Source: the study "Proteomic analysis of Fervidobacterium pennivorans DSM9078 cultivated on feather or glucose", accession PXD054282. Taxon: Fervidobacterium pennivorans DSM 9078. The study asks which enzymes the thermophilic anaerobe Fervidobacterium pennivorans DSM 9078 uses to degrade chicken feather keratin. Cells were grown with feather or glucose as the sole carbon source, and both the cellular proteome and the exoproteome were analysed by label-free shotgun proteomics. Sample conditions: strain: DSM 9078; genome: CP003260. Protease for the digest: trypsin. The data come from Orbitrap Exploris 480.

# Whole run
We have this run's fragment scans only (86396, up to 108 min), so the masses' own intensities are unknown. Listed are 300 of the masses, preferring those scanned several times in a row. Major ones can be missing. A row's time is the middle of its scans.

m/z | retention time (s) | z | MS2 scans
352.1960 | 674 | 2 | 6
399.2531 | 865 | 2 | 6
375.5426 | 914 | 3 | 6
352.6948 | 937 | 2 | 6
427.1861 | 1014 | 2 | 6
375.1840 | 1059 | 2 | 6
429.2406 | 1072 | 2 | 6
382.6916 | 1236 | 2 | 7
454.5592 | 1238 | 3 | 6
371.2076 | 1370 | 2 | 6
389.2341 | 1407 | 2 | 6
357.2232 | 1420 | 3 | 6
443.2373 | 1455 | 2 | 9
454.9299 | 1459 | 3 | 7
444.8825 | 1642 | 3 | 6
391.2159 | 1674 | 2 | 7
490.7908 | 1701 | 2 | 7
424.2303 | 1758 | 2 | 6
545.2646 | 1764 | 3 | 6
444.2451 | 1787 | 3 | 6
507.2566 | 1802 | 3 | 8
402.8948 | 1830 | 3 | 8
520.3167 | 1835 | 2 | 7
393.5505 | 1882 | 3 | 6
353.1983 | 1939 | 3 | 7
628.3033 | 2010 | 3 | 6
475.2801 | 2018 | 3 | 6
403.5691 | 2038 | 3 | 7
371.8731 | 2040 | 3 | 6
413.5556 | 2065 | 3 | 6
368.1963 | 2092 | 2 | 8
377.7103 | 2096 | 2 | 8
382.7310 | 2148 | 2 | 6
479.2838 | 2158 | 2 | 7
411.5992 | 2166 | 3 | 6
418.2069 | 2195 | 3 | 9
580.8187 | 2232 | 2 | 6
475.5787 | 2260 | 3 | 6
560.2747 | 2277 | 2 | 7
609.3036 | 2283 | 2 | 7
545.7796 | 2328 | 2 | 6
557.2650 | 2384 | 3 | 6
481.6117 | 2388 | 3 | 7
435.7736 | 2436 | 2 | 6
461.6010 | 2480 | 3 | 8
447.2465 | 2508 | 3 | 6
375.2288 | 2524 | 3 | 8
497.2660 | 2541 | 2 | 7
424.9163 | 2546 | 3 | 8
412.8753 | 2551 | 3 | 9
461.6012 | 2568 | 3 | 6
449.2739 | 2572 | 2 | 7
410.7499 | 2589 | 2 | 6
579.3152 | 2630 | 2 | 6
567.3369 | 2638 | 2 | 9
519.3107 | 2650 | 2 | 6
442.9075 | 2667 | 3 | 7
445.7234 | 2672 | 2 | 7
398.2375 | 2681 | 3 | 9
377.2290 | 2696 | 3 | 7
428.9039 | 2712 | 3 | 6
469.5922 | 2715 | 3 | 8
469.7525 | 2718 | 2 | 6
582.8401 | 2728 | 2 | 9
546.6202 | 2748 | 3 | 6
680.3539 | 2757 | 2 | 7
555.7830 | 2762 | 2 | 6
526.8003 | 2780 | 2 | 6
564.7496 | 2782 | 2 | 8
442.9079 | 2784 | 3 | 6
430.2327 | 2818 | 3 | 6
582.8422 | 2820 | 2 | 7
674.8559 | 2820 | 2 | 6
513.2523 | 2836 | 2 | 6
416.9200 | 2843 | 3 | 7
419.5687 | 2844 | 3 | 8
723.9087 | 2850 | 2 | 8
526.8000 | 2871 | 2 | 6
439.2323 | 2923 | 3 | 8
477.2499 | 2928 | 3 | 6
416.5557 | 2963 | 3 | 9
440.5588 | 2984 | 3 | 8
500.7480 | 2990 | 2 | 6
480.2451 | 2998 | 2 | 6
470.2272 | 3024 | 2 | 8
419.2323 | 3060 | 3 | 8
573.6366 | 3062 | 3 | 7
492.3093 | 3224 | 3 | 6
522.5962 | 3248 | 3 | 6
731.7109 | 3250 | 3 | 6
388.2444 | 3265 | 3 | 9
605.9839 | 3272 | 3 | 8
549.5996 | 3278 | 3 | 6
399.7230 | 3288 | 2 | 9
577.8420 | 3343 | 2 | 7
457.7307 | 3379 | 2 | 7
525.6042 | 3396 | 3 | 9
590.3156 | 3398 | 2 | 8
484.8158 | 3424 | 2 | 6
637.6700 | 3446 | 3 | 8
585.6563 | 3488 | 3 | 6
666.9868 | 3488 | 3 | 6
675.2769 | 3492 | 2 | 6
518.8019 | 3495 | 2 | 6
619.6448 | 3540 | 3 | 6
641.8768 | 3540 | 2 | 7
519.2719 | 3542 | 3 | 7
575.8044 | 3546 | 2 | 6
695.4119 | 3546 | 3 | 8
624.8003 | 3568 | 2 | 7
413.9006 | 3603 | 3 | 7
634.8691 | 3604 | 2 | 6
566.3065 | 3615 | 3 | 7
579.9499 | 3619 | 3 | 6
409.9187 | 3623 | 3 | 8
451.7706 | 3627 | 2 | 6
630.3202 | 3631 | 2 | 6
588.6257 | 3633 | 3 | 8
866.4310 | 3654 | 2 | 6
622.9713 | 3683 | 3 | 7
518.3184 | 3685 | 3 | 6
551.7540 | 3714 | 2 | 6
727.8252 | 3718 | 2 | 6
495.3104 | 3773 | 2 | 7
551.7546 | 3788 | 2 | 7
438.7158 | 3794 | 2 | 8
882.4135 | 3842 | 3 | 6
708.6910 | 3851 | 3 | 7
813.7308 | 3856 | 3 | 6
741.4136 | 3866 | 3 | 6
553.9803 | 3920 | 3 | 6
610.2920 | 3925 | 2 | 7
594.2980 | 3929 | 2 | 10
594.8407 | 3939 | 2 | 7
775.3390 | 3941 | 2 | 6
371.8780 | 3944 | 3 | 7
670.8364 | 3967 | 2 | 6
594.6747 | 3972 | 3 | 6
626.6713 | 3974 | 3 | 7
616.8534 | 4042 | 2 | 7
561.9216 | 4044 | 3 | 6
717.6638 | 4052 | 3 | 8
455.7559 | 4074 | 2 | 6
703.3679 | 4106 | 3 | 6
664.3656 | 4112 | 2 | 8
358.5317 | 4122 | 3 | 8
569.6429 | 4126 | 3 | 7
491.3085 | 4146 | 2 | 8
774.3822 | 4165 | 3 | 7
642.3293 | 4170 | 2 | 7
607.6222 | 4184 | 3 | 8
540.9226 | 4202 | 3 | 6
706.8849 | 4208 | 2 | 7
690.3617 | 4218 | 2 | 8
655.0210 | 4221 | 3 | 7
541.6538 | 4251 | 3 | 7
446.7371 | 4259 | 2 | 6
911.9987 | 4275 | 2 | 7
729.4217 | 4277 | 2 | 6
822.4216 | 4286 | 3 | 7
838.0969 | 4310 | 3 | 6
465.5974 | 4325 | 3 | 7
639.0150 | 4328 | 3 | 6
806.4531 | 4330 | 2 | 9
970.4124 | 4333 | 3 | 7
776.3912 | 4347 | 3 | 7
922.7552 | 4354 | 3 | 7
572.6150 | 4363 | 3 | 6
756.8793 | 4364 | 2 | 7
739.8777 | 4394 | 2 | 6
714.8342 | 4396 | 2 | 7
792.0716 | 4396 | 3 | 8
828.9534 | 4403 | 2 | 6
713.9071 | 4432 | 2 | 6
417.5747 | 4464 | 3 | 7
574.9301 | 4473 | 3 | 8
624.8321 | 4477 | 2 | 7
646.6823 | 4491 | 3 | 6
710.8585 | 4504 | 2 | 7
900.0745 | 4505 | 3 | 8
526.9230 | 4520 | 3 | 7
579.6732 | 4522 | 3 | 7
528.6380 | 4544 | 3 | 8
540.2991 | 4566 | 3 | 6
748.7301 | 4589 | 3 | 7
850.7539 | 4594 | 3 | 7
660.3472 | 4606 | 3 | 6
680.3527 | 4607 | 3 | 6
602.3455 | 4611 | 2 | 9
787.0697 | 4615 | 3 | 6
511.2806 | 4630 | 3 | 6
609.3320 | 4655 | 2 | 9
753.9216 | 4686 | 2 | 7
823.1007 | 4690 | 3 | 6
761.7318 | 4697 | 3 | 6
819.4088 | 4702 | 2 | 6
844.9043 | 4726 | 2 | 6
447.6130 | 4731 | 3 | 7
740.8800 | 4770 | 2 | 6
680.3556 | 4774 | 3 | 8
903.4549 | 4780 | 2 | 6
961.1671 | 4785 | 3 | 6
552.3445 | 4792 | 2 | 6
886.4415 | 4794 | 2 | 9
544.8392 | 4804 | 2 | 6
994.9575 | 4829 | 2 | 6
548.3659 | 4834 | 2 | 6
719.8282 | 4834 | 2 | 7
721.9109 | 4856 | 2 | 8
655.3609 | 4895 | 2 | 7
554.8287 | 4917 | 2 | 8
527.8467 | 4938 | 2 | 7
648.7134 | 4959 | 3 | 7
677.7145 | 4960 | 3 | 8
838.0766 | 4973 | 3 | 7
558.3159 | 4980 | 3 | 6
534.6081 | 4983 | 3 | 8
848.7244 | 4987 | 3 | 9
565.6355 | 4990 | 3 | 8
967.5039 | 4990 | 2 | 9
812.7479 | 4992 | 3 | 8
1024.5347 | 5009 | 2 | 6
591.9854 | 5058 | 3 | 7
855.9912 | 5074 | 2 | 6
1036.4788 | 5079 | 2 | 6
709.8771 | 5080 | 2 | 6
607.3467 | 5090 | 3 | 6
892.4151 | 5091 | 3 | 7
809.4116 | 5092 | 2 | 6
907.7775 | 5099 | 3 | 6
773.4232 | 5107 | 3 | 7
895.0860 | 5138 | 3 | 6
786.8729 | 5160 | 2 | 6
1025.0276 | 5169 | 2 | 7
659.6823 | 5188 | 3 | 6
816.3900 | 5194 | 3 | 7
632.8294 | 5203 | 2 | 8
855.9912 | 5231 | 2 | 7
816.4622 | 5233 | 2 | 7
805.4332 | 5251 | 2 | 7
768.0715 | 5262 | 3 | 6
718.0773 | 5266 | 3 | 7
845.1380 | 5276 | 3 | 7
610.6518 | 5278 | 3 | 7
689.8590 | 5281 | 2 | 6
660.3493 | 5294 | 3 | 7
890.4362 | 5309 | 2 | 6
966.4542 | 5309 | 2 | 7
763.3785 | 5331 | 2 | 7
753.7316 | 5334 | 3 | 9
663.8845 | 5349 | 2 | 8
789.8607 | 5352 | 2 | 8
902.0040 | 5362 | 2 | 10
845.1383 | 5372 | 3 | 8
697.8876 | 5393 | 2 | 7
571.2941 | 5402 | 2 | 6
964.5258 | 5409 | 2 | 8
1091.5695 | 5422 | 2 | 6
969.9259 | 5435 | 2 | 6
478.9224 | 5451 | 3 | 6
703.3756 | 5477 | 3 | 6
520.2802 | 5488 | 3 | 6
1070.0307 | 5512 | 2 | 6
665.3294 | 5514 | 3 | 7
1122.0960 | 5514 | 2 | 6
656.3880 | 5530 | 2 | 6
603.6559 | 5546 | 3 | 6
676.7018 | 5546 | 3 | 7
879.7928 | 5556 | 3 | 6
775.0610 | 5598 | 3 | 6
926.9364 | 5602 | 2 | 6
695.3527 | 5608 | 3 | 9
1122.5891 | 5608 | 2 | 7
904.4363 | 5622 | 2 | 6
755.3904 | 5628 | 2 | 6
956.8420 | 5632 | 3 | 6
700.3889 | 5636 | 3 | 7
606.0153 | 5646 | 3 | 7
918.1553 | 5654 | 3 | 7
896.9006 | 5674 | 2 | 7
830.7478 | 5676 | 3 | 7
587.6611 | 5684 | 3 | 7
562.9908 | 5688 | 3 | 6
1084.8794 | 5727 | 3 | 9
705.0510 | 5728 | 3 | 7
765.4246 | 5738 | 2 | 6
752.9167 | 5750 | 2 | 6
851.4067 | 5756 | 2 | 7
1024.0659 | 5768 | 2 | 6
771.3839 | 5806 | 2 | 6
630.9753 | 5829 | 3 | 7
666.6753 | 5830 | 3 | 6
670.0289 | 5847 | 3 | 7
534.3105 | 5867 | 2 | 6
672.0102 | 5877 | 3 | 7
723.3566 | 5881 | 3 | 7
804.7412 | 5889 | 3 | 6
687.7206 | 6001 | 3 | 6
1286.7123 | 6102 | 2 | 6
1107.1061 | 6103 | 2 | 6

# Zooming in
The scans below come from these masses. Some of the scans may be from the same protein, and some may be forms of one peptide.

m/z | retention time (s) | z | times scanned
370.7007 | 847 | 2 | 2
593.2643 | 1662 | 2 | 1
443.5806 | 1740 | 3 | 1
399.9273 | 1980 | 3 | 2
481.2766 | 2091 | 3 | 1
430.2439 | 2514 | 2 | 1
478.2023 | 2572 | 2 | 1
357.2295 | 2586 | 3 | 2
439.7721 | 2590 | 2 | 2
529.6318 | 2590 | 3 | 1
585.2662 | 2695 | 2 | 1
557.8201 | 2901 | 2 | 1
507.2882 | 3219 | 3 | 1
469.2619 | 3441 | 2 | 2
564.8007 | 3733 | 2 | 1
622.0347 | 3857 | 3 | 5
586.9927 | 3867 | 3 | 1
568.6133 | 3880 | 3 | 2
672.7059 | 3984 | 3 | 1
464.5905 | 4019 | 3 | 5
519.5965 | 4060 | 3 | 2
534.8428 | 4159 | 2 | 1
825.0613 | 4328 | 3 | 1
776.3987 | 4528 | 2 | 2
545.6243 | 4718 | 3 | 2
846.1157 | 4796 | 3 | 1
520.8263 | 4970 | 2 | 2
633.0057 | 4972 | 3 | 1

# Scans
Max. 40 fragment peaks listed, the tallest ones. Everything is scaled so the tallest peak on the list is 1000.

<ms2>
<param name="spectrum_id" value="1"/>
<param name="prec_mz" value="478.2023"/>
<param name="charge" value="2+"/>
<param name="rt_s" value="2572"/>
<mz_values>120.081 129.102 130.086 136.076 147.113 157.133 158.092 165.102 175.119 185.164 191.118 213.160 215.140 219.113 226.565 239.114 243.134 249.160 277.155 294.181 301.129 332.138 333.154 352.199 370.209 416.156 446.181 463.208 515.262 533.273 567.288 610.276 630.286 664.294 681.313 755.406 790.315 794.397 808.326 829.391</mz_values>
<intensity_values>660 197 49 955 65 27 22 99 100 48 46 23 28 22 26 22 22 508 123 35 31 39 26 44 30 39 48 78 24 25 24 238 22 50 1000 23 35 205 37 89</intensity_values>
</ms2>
Top hit: FC[+57.0215]DYHTL
Chance of being right: 65%
Other possibilities: anything else, 35%
Protein: 2-C-methyl-D-erythritol 2,4-cyclodiphosphate synthase (ispF, H9U9N6), if the peptide is right
Peak labels: 120.081: imm F; 136.076: imm Y; 215.140: y2-H2O; 352.199: y3-H2O; 370.209: y3; 416.156: int(DYH); 515.262: y4-H2O; 533.273: y4; 630.286: y5-H2O; 790.315: y6-H2O; 808.326: y6

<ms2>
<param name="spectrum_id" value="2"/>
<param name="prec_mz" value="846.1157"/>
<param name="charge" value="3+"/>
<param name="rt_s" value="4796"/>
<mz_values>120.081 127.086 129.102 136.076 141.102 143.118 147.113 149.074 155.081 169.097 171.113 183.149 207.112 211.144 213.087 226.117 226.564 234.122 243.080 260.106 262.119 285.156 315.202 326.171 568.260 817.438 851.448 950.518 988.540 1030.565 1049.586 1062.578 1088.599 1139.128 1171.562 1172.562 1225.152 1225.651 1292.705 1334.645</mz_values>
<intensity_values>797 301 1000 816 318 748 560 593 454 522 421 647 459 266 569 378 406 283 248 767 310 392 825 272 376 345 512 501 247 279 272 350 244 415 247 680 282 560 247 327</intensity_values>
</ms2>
Top hit: MQTTVVNKDNIDKVVGLIYEEK
Chance of being right: 90%
Protein: 2-C-methyl-D-erythritol 2,4-cyclodiphosphate synthase (ispF, H9U9N6)
Peak labels: 129.102: y1-H2O; 136.076: imm Y; 147.113: y1; 243.080: b2-NH3; 260.106: b2; 568.260: y4; 851.448: y7; 950.518: y8; 988.540: y17(2+); 1049.586: y9; 1088.599: y19(2+); 1139.128: y20(2+); 1292.705: y11

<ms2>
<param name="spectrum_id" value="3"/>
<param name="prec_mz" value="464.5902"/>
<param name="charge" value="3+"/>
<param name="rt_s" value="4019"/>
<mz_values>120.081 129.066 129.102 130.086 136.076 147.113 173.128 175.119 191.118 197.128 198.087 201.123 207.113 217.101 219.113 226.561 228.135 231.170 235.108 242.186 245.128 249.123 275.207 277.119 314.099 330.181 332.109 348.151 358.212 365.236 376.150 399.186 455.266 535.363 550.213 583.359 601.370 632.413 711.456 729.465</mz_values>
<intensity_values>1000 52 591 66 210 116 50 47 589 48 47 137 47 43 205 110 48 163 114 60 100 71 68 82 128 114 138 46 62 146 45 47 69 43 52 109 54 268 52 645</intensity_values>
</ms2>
Top hit: AFESDIPPFLKK
Chance of being right: 99%
Protein: 2-C-methyl-D-erythritol 2,4-cyclodiphosphate synthase (ispF, H9U9N6)
Peak labels: 120.081: imm F; 129.102: y1-H2O; 130.086: y1-NH3; 147.113: y1; 191.118: a2; 219.113: b2; 242.186: int(LK); 245.128: int(PF); 249.123: int(FE-CO); 275.207: y2; 277.119: int(FE); 314.099: int(ESD-H2O); 332.109: int(ESD); 348.151: b3; 358.212: int(PFL); 365.236: y6(2+); 455.266: int(IPPF); 535.363: y4; 550.213: b5; 583.359: int(PPFLK); 632.413: y5; 729.465: y6

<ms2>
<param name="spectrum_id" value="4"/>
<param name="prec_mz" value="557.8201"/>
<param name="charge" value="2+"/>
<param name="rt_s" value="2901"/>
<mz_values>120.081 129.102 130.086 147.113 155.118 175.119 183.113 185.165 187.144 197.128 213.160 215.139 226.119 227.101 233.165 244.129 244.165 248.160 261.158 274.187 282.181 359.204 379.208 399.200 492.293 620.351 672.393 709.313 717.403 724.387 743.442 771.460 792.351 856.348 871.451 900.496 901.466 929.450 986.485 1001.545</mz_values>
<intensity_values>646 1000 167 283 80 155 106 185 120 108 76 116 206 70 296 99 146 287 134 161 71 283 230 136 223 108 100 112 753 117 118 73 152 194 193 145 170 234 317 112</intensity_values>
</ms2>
Top hit: ITEVLSVEPK
Chance of being right: 99%
Protein: ABC-type multidrug transport system, ATPase and permease component (Ferpe_0390, H9UAI7)
Peak labels: 129.102: y1-H2O; 130.086: y1-NH3; 147.113: y1; 187.144: a2; 197.128: b2-H2O; 215.139: b2; 244.165: y2; 672.393: y6; 771.460: y7; 900.496: y8; 1001.545: y9

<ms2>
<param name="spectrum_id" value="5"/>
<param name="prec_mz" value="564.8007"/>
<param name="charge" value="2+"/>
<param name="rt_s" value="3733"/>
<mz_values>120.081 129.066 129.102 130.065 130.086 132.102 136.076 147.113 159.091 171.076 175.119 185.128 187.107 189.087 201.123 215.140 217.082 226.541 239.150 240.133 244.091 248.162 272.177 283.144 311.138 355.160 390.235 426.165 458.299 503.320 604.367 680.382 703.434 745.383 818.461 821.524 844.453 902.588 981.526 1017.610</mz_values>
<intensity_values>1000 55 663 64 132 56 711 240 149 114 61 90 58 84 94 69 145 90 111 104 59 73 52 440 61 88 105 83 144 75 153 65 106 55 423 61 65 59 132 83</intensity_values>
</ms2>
Top hit: FYDVTLGSVK
Chance of being right: 99%
Protein: ABC-type multidrug transport system, ATPase and permease component (Ferpe_0390, H9UAI7)
Peak labels: 120.081: imm F; 129.102: y1-H2O; 130.086: y1-NH3; 136.076: imm Y; 147.113: y1; 187.107: int(SV); 201.123: int(VT); 215.140: int(TL); 283.144: a2; 311.138: b2; 390.235: y4; 426.165: b3; 503.320: y5; 604.367: y6; 703.434: y7; 818.461: y8; 981.526: y9

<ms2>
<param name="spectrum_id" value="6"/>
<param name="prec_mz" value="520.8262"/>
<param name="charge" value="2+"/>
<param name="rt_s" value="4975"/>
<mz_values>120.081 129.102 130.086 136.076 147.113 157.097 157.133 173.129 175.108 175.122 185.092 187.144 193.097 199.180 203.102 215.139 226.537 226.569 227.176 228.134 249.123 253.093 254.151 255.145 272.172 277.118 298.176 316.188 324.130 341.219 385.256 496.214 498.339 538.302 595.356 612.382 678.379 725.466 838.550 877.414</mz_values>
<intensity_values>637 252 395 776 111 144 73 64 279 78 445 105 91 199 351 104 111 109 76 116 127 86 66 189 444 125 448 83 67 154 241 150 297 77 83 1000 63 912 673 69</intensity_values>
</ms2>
Top hit: TTLLNLIPR
Chance of being right: 99%
Protein: ABC-type multidrug transport system, ATPase and permease component (Ferpe_0390, H9UAI7)
Peak labels: 175.108: a2; 185.092: b2-H2O; 187.144: int(TL-CO); 199.180: int(LL-CO); 203.102: b2; 215.139: int(TL); 227.176: int(LL); 228.134: int(LN); 255.145: y2-NH3; 272.172: y2; 298.176: b3-H2O; 316.188: b3; 341.219: int(LLN); 385.256: y3; 498.339: y4; 595.356: y5-NH3; 612.382: y5; 725.466: y6; 838.550: y7

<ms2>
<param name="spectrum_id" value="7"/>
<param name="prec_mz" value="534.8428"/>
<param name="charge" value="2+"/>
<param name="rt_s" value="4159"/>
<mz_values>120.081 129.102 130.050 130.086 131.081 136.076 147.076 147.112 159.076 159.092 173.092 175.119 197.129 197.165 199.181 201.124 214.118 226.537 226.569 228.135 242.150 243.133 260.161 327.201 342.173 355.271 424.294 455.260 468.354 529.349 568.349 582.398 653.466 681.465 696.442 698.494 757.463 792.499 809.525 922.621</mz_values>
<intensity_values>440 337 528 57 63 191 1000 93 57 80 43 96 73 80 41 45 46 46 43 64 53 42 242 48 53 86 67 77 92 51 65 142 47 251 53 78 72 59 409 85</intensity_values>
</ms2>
Top hit: KLILGGVQIQ
Chance of being right: 99%
Protein: 2-C-methyl-D-erythritol 2,4-cyclodiphosphate synthase (ispF, H9U9N6)
Peak labels: 130.050: y1-NH3; 147.076: y1; 214.118: int(GGV); 228.135: int(VQ); 242.150: y2-H2O; 243.133: y2-NH3; 260.161: y2; 327.201: int(LGGV); 355.271: b3; 468.354: b4; 582.398: b6; 681.465: b7; 792.499: b8-NH3; 809.525: b8

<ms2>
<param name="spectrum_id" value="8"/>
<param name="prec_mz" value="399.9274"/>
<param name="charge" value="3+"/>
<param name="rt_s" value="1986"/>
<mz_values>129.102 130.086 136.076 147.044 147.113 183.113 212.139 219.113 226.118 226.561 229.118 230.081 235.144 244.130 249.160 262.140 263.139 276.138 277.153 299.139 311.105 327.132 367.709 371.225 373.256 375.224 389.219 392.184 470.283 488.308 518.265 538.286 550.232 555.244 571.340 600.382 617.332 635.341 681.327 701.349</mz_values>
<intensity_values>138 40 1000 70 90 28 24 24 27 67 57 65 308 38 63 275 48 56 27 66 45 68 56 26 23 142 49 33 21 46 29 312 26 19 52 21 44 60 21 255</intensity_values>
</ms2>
Top hit: none found

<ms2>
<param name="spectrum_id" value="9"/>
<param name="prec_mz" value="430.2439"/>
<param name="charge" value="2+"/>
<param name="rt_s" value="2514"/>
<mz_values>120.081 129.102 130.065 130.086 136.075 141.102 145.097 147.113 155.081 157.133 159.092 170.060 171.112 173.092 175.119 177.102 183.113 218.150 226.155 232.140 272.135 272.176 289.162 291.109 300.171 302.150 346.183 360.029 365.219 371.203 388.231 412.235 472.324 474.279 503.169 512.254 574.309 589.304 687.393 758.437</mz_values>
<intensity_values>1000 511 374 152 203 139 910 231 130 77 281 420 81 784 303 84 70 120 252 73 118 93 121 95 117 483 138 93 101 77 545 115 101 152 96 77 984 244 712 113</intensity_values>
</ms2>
Top hit: TALWVNR
Chance of being right: 99%
Protein: ABC-type multidrug transport system, ATPase and permease component (Ferpe_0390, H9UAI7)
Peak labels: 145.097: a2; 155.081: b2-H2O; 159.092: imm W; 173.092: b2; 175.119: y1; 272.135: y2-NH3; 272.176: int(LW-CO); 289.162: y2; 300.171: int(LW); 371.203: y3-NH3; 388.231: y3; 574.309: y4; 687.393: y5; 758.437: y6

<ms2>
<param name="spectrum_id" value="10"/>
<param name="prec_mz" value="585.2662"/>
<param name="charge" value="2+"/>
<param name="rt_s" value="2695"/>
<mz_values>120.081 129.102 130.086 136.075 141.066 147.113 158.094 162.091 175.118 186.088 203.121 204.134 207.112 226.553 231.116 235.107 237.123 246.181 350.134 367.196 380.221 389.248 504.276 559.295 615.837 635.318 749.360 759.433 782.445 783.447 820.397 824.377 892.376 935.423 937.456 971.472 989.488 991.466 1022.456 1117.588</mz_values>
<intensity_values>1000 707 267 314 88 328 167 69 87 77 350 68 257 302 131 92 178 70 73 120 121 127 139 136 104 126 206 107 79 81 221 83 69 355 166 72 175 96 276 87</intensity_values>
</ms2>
Top hit: FSDANMDLTR
Chance of being right: 99%
Protein: ABC-type multidrug transport system, ATPase and permease component (Ferpe_0390, H9UAI7)
Peak labels: 120.081: imm F; 158.094: y1-NH3; 175.118: y1; 186.088: int(AN); 207.112: a2; 235.107: b2; 350.134: b3; 389.248: y3; 504.276: y4; 635.318: y5; 749.360: y6; 820.397: y7; 935.423: y8; 1022.456: y9

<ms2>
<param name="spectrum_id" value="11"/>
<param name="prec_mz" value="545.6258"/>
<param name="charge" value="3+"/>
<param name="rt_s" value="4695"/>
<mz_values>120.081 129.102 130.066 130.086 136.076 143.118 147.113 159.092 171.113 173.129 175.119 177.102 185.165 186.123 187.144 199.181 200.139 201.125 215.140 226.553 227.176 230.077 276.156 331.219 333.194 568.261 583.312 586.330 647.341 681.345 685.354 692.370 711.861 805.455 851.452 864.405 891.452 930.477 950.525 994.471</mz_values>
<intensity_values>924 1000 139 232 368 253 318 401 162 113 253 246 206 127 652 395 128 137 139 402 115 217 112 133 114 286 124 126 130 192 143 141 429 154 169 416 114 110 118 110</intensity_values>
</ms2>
Relative to scan 2, this peptide measures about 901.47 Da lighter. Shared peaks include that scan's y1, y4, y7 and y8.
Top hit: DNIDKVVGLIYEEK
Chance of being right: 99%
Protein: 2-C-methyl-D-erythritol 2,4-cyclodiphosphate synthase (ispF, H9U9N6)
Peak labels: 129.102: y1-H2O; 130.066: y2-NH3(2+); 130.086: y1-NH3; 136.076: imm Y; 147.113: y1; 230.077: b2; 276.156: y2; 568.261: y4; 681.345: y5; 685.354: b6; 851.452: y7; 950.525: y8

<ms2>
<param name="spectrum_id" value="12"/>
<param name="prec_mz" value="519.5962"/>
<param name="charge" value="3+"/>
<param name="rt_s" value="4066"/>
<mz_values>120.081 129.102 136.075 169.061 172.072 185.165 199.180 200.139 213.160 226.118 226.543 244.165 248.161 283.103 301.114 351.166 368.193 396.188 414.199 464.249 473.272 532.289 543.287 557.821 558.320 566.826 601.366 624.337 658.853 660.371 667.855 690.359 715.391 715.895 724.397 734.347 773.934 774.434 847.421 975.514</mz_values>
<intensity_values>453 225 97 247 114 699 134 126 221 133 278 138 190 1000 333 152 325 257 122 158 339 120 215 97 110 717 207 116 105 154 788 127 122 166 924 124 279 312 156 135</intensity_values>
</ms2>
Top hit: KAFYDELFGGNAPK
Chance of being right: 90%
Protein: 2-C-methyl-D-erythritol 2,4-cyclodiphosphate synthase (ispF, H9U9N6)
Peak labels: 120.081: imm F; 129.102: y1-H2O; 136.075: imm Y; 200.139: b2; 244.165: y2; 543.287: y6; 690.359: y7

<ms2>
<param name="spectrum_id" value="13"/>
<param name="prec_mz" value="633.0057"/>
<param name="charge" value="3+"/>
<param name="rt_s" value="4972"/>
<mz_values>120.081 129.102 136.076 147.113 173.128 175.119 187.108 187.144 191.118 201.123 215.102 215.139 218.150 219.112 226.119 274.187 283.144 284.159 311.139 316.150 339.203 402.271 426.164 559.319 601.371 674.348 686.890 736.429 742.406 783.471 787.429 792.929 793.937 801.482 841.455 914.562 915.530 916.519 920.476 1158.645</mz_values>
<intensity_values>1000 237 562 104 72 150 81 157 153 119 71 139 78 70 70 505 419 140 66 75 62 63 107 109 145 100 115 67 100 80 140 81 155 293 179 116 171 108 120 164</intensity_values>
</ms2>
Compared with scan 5, this peptide measures about 768.41 Da heavier. Shared peaks include scan 5's b2 and b3. Shifted by that mass: that scan's y1 to 915.530 (y8 here), y4 to 1158.645 (y11 here).
Top hit: FYDVTLGSVKIDGIDVR
Chance of being right: 99%
Protein: ABC-type multidrug transport system, ATPase and permease component (Ferpe_0390, H9UAI7)
Peak labels: 120.081: imm F; 136.076: imm Y; 173.128: int(VT-CO); 175.119: y1; 187.108: int(SV); 187.144: int(TL-CO); 201.123: int(VT); 215.102: int(DV); 215.139: int(TL); 274.187: y2; 283.144: a2; 311.139: b2; 316.150: int(DVT); 426.164: b3; 559.319: y5; 674.348: y6; 686.890: y13(2+); 736.429: y14(2+); 787.429: y7; 793.937: y15(2+); 915.530: y8; 1158.645: y11

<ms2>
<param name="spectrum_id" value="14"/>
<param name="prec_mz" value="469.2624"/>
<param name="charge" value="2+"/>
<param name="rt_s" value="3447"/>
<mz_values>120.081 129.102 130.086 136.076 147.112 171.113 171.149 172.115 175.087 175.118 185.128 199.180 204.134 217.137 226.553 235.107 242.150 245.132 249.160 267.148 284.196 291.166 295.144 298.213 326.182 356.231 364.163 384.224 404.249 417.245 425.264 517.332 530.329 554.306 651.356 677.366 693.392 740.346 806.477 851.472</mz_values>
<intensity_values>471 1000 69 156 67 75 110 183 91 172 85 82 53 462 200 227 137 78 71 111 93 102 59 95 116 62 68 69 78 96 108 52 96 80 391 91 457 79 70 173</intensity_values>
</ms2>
Top hit: MIYIIER
Chance of being right: 99%
Protein: 2-C-methyl-D-erythritol 2,4-cyclodiphosphate synthase (ispF, H9U9N6)
Peak labels: 136.076: imm Y; 175.118: y1; 217.137: a2; 245.132: b2; 417.245: y3; 530.329: y4; 693.392: y5; 806.477: y6
Probable second peptide in the scan: MKFFSLPEHIR, 3+, precursor 468.92. Ions: 425.264: y3; 554.306: y4; 651.356: y5; 851.472: y7

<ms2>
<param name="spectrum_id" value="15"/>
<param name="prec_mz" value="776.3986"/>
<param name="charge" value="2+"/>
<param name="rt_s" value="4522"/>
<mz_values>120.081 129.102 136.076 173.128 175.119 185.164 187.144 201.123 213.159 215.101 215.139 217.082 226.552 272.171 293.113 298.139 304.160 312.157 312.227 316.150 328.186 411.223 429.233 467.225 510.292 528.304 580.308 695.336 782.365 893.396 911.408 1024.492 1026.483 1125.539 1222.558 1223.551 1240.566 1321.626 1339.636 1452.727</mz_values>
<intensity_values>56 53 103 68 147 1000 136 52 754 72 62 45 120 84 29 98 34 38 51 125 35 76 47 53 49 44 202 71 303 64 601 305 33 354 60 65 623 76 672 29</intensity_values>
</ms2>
Top hit: VIVDTIESDLYER
Chance of being right: 99%
Protein: 2-C-methyl-D-erythritol 2,4-cyclodiphosphate synthase (ispF, H9U9N6)
Peak labels: 136.076: imm Y; 175.119: y1; 185.164: a2; 187.144: int(TI-CO); 213.159: b2; 215.101: int(VD); 215.139: int(TI); 217.082: int(DT); 293.113: int(YE); 298.139: int(VDT-H2O); 304.160: y2; 312.227: b3; 316.150: int(VDT); 328.186: int(IVD); 429.233: int(IVDT); 467.225: y3; 510.292: b5-H2O; 528.304: b5; 580.308: y4; 695.336: y5; 782.365: y6; 893.396: y7-H2O; 911.408: y7; 1024.492: y8; 1125.539: y9; 1222.558: y10-H2O; 1223.551: y10-NH3; 1240.566: y10; 1321.626: y11-H2O; 1339.636: y11; 1452.727: y12

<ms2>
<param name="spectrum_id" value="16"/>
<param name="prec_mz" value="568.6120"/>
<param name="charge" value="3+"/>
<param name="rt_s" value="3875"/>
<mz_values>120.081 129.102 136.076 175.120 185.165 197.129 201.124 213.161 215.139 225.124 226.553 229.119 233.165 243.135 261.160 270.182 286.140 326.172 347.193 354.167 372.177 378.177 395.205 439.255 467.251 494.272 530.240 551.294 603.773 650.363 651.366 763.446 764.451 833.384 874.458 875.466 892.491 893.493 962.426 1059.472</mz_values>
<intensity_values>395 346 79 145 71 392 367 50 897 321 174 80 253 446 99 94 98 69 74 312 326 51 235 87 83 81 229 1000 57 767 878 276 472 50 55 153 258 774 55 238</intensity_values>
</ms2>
Top hit: DIGVLFPEDDENKGR
Chance of being right: 99%
Protein: 2-C-methyl-D-erythritol 2,4-cyclodiphosphate synthase (ispF, H9U9N6)
Peak labels: 120.081: imm F; 175.120: y1; 201.124: a2; 229.119: b2; 286.140: b3; 530.240: y9(2+); 603.773: y10(2+); 833.384: y7; 962.426: y8; 1059.472: y9
Probable second peptide in the scan: ELEIVGVGYR, 2+, precursor 567.81. Ions: 243.135: b2; 372.177: b3; 395.205: y3; 494.272: y4; 551.294: y5; 650.363: y6; 763.446: y7; 892.491: y8

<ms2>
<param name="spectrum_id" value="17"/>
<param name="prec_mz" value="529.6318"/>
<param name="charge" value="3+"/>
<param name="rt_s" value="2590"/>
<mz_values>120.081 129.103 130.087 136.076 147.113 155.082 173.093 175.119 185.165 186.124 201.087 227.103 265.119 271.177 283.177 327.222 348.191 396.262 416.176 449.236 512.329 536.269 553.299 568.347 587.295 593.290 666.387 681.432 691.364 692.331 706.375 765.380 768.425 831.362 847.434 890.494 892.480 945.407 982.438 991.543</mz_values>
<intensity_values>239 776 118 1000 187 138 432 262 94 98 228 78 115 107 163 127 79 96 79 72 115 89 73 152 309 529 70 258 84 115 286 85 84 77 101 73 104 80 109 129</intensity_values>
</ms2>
Top hit: AEPGKITAIIGSTGSGK
Chance of being right: 99%
Protein: ABC-type multidrug transport system, ATPase and permease component (Ferpe_0390, H9UAI7)
Peak labels: 129.103: y1-H2O; 130.087: y1-NH3; 147.113: y1; 173.093: a2; 186.124: y2-H2O; 201.087: b2; 283.177: int(PGK); 348.191: y4; 396.262: int(PGKI); 449.236: y5; 536.269: y6; 568.347: int(PGKITA); 593.290: y7; 706.375: y8; 768.425: b8; 890.494: y10; 991.543: y11
Probable second peptide in the scan: DGKDLYPEIDKYK, 3+, precursor 528.60. Ions: 416.176: b4; 553.299: y4; 666.387: y5; 692.331: b6; 892.480: y7

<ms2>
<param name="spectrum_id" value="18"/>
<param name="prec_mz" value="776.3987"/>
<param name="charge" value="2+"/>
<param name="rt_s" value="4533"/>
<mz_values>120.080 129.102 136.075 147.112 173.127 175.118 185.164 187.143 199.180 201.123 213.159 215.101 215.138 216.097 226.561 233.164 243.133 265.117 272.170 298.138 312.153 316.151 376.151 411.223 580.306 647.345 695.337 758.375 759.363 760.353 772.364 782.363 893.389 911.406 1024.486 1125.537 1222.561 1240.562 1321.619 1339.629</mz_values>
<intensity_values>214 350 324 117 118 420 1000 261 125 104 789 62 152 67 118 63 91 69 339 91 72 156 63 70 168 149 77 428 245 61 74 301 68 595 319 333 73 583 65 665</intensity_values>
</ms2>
Same precursor as scan 15 and at about the same time. Recurring here: scan 15's y4, y5, y6, y7, y8, y9, y10 and y11.
Top hit: VIVDTIESDLYER
Chance of being right: 99%
Protein: 2-C-methyl-D-erythritol 2,4-cyclodiphosphate synthase (ispF, H9U9N6)
Peak labels: 136.075: imm Y; 175.118: y1; 185.164: a2; 187.143: int(TI-CO); 213.159: b2; 215.101: int(VD); 215.138: int(TI); 243.133: int(IE); 298.138: int(VDT-H2O); 316.151: int(VDT); 580.306: y4; 695.337: y5; 782.363: y6; 893.389: y7-H2O; 911.406: y7; 1024.486: y8; 1125.537: y9; 1222.561: y10-H2O; 1240.562: y10; 1321.619: y11-H2O; 1339.629: y11

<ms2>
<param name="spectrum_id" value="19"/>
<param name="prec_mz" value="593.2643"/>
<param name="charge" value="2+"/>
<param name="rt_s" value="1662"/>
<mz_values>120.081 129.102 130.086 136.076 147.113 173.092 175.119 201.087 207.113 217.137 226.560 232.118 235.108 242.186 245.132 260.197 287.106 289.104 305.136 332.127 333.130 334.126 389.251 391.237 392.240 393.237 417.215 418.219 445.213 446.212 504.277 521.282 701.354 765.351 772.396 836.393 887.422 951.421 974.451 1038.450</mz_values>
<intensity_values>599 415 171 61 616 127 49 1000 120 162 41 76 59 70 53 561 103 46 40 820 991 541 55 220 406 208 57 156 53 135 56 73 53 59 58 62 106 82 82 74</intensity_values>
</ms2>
Compared with scan 10, the neutral mass is about 16.00 Da heavier. The peaks in common include that scan's b2, y1, y3 and y4. Moved by the same mass: scan 10's y6 to 765.351, y7 to 836.393, y8 to 951.421, y9 to 1038.450.
Top hit: FSDANM[+15.9949]DLTR
Chance of being right: 99%
Protein: ABC-type multidrug transport system, ATPase and permease component (Ferpe_0390, H9UAI7)
Peak labels: 120.081: imm F; 175.119: y1; 207.113: a2; 235.108: b2; 332.127: b3-H2O; 389.251: y3; 504.277: y4; 701.354: y6-CH4SO; 765.351: y6; 772.396: y7-CH4SO; 836.393: y7; 887.422: y8-CH4SO; 951.421: y8; 974.451: y9-CH4SO; 1038.450: y9

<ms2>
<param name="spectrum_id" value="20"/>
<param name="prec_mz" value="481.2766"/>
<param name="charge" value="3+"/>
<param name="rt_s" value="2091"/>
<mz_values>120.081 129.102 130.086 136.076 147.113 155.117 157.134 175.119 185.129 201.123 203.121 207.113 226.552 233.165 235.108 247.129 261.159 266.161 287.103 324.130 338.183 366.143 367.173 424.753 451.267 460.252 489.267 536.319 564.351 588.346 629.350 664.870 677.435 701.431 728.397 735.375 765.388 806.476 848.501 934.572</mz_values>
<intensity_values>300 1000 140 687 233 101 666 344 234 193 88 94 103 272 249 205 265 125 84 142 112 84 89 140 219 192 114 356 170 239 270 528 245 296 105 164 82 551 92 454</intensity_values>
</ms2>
Top hit: LAGEHKELLLYR
Chance of being right: 99%
Protein: 2-C-methyl-D-erythritol 2,4-cyclodiphosphate synthase (ispF, H9U9N6)
Peak labels: 136.076: imm Y; 157.134: a2; 175.119: y1; 185.129: b2; 266.161: int(HK); 324.130: int(GEH); 338.183: y2; 451.267: y3; 536.319: y8(2+); 564.351: y4; 629.350: y10(2+); 664.870: y11(2+); 677.435: y5; 765.388: b7; 806.476: y6; 934.572: y7

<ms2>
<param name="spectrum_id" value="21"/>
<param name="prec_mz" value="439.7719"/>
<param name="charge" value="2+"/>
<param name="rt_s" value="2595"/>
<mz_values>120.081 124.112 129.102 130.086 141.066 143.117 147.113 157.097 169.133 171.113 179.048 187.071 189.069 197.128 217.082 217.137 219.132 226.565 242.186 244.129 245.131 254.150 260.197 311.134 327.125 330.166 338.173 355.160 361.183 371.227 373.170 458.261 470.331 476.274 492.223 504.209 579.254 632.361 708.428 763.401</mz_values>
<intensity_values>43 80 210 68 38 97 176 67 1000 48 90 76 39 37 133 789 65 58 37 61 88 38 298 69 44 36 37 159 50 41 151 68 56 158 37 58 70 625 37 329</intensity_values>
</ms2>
Top hit: AVLLYATK
Chance of being right: 90%
Protein: 2-C-methyl-D-erythritol 2,4-cyclodiphosphate synthase (ispF, H9U9N6)
Peak labels: 129.102: y1-H2O; 130.086: y1-NH3; 143.117: a2; 147.113: y1; 171.113: b2; 708.428: y6

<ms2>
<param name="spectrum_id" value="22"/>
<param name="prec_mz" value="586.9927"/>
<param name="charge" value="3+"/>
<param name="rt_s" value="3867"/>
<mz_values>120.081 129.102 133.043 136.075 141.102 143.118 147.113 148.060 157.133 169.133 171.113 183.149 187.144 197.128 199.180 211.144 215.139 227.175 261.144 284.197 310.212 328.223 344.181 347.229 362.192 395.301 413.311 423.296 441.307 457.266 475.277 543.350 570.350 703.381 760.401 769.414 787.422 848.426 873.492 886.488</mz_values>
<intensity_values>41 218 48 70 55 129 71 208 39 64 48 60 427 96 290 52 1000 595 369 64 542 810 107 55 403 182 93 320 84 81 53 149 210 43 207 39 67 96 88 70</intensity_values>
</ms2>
Top hit: ISEKLESVLGC[+57.0215]PVSIK
Chance of being right: 90%
Protein: 2-C-methyl-D-erythritol 2,4-cyclodiphosphate synthase (ispF, H9U9N6)
Peak labels: 129.102: y1-H2O; 133.043: imm C(cam); 147.113: y1; 215.139: y4-NH3(2+); 347.229: y3; 543.350: y5; 703.381: y6; 760.401: y7; 769.414: b7-H2O; 787.422: b7; 873.492: y8; 886.488: b8

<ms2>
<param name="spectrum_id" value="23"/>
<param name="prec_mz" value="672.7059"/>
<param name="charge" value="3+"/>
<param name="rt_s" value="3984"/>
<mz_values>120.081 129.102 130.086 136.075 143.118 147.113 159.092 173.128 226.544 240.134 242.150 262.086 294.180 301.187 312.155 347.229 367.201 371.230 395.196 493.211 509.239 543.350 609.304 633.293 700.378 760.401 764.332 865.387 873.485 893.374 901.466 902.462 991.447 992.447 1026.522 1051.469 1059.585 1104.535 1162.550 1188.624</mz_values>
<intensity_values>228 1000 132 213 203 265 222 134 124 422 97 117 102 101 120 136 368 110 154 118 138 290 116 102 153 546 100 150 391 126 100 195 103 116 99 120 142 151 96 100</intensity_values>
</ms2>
Relative to scan 22, this peptide measures about 257.14 Da heavier. The peaks in common include scan 22's y1, y3, y5, y7 and y8.
Top hit: EKISEKLESVLGC[+57.0215]PVSIK
Chance of being right: 90%
Protein: 2-C-methyl-D-erythritol 2,4-cyclodiphosphate synthase (ispF, H9U9N6)
Peak labels: 129.102: y1-H2O; 130.086: y1-NH3; 147.113: y1; 240.134: b2-H2O; 347.229: y3; 371.230: b3; 543.350: y5; 760.401: y7; 873.485: y8; 1059.585: y10; 1188.624: y11

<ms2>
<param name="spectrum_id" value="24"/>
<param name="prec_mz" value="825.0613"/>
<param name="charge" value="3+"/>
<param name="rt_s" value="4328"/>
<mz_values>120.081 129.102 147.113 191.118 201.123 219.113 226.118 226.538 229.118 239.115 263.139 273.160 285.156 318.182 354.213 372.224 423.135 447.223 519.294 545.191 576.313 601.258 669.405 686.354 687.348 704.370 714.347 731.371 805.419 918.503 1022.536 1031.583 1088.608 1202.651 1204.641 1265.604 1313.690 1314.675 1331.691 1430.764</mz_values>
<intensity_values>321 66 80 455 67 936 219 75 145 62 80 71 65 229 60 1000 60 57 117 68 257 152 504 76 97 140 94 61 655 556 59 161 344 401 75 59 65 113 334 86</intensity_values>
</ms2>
Top hit: FC[+57.0215]DYHTLTGLGWDTHPLVQGR
Chance of being right: 60%
Other possibilities: anything else, 40%
Protein: 2-C-methyl-D-erythritol 2,4-cyclodiphosphate synthase (ispF, H9U9N6), if the peptide is right
Peak labels: 120.081: imm F; 423.135: b3; 669.405: y6; 1022.536: y9
Probable second peptide in the scan: AFVENGLITQGFPQK, 2+, precursor 824.94. Ions: 147.113: y1; 219.113: b2; 318.182: b3; 372.224: y3; 447.223: b4; 519.294: y4; 576.313: y5; 704.370: y6; 731.371: b7; 805.419: y7; 918.503: y8; 1031.583: y9; 1088.608: y10; 1202.651: y11; 1331.691: y12; 1430.764: y13

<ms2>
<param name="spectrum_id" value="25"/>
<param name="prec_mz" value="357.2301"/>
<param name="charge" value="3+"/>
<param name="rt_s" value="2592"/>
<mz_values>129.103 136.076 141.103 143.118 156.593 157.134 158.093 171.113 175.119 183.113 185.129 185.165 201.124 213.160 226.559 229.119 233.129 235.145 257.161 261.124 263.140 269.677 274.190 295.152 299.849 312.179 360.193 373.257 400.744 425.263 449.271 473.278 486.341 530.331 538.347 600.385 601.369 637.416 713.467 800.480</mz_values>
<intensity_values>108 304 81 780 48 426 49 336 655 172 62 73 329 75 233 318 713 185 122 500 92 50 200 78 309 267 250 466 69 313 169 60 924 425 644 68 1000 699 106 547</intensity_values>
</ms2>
Top hit: IDKLNLVVR
Chance of being right: 99%
Protein: ABC-type multidrug transport system, ATPase and permease component (Ferpe_0390, H9UAI7)
Peak labels: 158.093: y1-NH3; 175.119: y1; 201.124: a2; 229.119: b2; 257.161: y2-NH3; 274.190: y2; 373.257: y3; 486.341: y4; 600.385: y5; 713.467: y6
Probable second peptide in the scan: VAPYVLIHR, 3+, precursor 356.55. Ions: 171.113: b2; 312.179: y2; 425.263: y3; 538.347: y4; 637.416: y5; 800.480: y6

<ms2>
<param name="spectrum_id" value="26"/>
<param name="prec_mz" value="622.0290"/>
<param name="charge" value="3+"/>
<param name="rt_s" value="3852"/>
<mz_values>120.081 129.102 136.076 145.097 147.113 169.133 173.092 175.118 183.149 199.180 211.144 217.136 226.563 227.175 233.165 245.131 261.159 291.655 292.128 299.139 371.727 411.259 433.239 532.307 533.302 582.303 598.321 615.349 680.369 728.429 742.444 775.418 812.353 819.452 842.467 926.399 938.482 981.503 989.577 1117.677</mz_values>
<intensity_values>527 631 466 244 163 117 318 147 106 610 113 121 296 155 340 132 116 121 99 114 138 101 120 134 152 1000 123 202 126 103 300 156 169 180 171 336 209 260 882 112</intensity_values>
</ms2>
Top hit: IIGYATQKPVIFTGSIR
Chance of being right: 90%
Protein: ABC-type multidrug transport system, ATPase and permease component (Ferpe_0390, H9UAI7)
Peak labels: 120.081: imm F; 136.076: imm Y; 175.118: y1; 199.180: a2; 227.175: b2; 292.128: int(GYA); 533.302: y5; 680.369: y6; 819.452: y15(2+); 989.577: y9; 1117.677: y10
Probable second peptide in the scan: KTTGLNLNVNDDPFYR, 3+, precursor 622.98. Ions: 582.303: y4; 615.349: b6; 728.429: b7; 812.353: y6; 842.467: b8; 926.399: y7

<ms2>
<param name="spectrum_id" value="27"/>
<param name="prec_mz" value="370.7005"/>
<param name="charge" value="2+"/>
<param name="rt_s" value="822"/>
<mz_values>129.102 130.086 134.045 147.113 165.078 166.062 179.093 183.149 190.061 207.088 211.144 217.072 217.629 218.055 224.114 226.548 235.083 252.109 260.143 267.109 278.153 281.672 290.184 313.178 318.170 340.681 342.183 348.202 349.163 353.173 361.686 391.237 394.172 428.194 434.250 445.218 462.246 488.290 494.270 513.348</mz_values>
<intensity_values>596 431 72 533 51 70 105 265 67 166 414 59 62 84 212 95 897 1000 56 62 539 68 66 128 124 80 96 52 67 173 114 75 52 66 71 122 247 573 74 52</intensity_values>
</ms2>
Top hit: no confident match

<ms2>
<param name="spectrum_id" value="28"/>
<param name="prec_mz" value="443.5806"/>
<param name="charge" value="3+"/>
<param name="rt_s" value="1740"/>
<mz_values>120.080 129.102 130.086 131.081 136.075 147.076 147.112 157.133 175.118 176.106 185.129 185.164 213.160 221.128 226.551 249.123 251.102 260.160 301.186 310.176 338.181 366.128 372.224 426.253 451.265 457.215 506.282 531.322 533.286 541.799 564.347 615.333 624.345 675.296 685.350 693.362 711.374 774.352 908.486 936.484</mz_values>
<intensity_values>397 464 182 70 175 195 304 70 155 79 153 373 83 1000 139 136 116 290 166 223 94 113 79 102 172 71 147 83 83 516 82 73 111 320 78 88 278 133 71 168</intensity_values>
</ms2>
Relative to scan 20, this peptide measures about 113.09 Da lighter. Shared peaks include that scan's y1, y2, y3 and y4.
Top hit: AGEHKELLLYR
Chance of being right: 65%
Other possibilities: anything else, 35%
Protein: 2-C-methyl-D-erythritol 2,4-cyclodiphosphate synthase (ispF, H9U9N6), if the peptide is right
Peak labels: 136.075: imm Y; 175.118: y1; 338.181: y2; 451.265: y3; 564.347: y4

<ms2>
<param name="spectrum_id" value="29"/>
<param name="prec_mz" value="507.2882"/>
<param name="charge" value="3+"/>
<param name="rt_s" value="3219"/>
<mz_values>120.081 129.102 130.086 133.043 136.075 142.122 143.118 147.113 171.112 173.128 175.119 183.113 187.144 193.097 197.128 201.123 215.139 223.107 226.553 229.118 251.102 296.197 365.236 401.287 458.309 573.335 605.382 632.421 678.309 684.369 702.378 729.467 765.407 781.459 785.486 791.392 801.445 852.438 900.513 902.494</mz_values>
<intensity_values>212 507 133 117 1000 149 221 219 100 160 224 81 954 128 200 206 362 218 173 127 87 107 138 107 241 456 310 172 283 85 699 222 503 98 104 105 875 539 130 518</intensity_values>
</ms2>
Relative to scan 3, the neutral mass is about 128.09 Da heavier. The peaks in common include that scan's y1, y6 and y6(2+). Moved by the same mass: that scan's b5 to 678.309 (b6 here).
Top hit: KAFESDIPPFLKK
Chance of being right: 90%
Protein: 2-C-methyl-D-erythritol 2,4-cyclodiphosphate synthase (ispF, H9U9N6)
Peak labels: 120.081: imm F; 129.102: y1-H2O; 130.086: y1-NH3; 147.113: y1; 183.113: b2-NH3; 365.236: y6(2+); 678.309: b6; 729.467: y6; 791.392: b7

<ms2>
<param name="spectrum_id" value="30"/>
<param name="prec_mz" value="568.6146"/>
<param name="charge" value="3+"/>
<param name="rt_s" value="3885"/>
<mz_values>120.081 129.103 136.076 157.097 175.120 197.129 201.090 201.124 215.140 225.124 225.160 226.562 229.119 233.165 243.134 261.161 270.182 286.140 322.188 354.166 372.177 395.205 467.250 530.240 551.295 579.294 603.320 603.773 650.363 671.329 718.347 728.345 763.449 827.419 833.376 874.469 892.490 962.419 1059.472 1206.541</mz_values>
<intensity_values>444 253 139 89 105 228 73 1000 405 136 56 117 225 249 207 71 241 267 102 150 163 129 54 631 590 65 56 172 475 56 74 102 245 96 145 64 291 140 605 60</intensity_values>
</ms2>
Same precursor as scan 16 and at about the same time. The peaks in common include scan 16's b2, b3, y1, y7, y8, y9, y9(2+) and y10(2+).
Top hit: DIGVLFPEDDENKGR
Chance of being right: 99%
Protein: 2-C-methyl-D-erythritol 2,4-cyclodiphosphate synthase (ispF, H9U9N6)
Peak labels: 120.081: imm F; 129.103: int(GV-CO); 157.097: int(GV); 175.120: y1; 201.124: a2; 229.119: b2; 233.165: int(LF-CO); 261.161: int(LF); 270.182: int(IGV); 286.140: b3; 530.240: y9(2+); 603.320: y5; 603.773: y10(2+); 718.347: y6; 833.376: y7; 962.419: y8; 1059.472: y9; 1206.541: y10
Probable second peptide in the scan: ELEIVGVGYR, 2+, precursor 567.81. Ions: 243.134: b2; 372.177: b3; 395.205: y3; 551.295: y5; 650.363: y6; 763.449: y7; 892.490: y8

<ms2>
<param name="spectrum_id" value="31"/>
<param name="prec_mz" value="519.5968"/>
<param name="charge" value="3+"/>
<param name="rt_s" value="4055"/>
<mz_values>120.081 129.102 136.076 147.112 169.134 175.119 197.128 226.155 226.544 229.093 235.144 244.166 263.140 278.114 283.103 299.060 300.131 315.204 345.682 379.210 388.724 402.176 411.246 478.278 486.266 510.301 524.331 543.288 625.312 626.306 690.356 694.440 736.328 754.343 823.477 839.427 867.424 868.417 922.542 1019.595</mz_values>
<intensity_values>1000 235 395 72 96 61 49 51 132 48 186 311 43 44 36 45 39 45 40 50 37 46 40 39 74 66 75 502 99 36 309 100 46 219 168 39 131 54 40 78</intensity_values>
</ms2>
The same precursor as scan 12 and at about the same time. Shared peaks include that scan's y2, y6 and y7.
Top hit: KAFYDELFGGNAPK
Chance of being right: 99%
Protein: 2-C-methyl-D-erythritol 2,4-cyclodiphosphate synthase (ispF, H9U9N6)
Peak labels: 120.081: imm F; 129.102: y1-H2O; 136.076: imm Y; 147.112: y1; 226.155: y2-H2O; 229.093: int(GGN); 244.166: y2; 300.131: int(GGNA); 315.204: y3; 345.682: y7(2+); 486.266: y5; 543.288: y6; 690.356: y7; 736.328: b6-H2O; 754.343: b6; 839.427: a7; 867.424: b7

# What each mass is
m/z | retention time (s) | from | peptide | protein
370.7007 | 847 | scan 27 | unknown | -
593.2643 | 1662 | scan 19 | FSDANM[+15.9949]DLTR | ABC-type multidrug transport system, ATPase and permease component (H9UAI7)
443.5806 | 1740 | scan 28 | AGEHKELLLYR (uncertain) | ispF, if the peptide is right
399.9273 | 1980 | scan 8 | unknown | -
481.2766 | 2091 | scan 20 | LAGEHKELLLYR | ispF
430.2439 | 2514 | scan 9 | TALWVNR | ABC-type multidrug transport system, ATPase and permease component (H9UAI7)
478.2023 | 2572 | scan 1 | FC[+57.0215]DYHTL (uncertain) | ispF, if the peptide is right
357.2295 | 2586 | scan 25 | IDKLNLVVR | ABC-type multidrug transport system, ATPase and permease component (H9UAI7)
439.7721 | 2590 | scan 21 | AVLLYATK | ispF
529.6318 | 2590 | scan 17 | AEPGKITAIIGSTGSGK | ABC-type multidrug transport system, ATPase and permease component (H9UAI7)
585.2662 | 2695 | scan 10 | FSDANMDLTR | ABC-type multidrug transport system, ATPase and permease component (H9UAI7)
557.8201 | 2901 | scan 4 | ITEVLSVEPK | ABC-type multidrug transport system, ATPase and permease component (H9UAI7)
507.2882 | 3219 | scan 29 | KAFESDIPPFLKK | ispF
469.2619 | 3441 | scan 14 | MIYIIER | ispF
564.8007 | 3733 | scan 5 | FYDVTLGSVK | ABC-type multidrug transport system, ATPase and permease component (H9UAI7)
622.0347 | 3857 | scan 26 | IIGYATQKPVIFTGSIR | ABC-type multidrug transport system, ATPase and permease component (H9UAI7)
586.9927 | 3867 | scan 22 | ISEKLESVLGC[+57.0215]PVSIK | ispF
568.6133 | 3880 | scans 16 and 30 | DIGVLFPEDDENKGR | ispF
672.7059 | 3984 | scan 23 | EKISEKLESVLGC[+57.0215]PVSIK | ispF
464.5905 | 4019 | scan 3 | AFESDIPPFLKK | ispF
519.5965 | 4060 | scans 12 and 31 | KAFYDELFGGNAPK | ispF
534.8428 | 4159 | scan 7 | KLILGGVQIQ | ispF
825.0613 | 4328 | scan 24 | FC[+57.0215]DYHTLTGLGWDTHPLVQGR (uncertain) | ispF, if the peptide is right
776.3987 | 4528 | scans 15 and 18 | VIVDTIESDLYER | ispF
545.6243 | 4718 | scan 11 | DNIDKVVGLIYEEK | ispF
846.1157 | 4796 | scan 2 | MQTTVVNKDNIDKVVGLIYEEK | ispF
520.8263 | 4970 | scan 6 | TTLLNLIPR | ABC-type multidrug transport system, ATPase and permease component (H9UAI7)
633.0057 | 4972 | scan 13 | FYDVTLGSVKIDGIDVR | ABC-type multidrug transport system, ATPase and permease component (H9UAI7)

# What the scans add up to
- Scans 2, 3, 7, 11, 12, 14, 15, 16, 18, 20, 21, 22, 23, 29, 30 and 31: 13 peptides of 2-C-methyl-D-erythritol 2,4-cyclodiphosphate synthase (ispF, H9U9N6). These scans cover residues 1-36, 40-52, 65-72, 97-103, 118-129, 139-151, 191-200, 230-244 and 282-299 of its 326 residues. Scans 1, 24 and 28 may belong here too.
- Scans 4, 5, 6, 9, 10, 13, 17, 19, 25 and 26: 9 peptides of ABC-type multidrug transport system, ATPase and permease component (Ferpe_0390, H9UAI7). These scans cover residues 187-195, 217-233, 305-314, 364-406 and 416-432 of its 583 residues.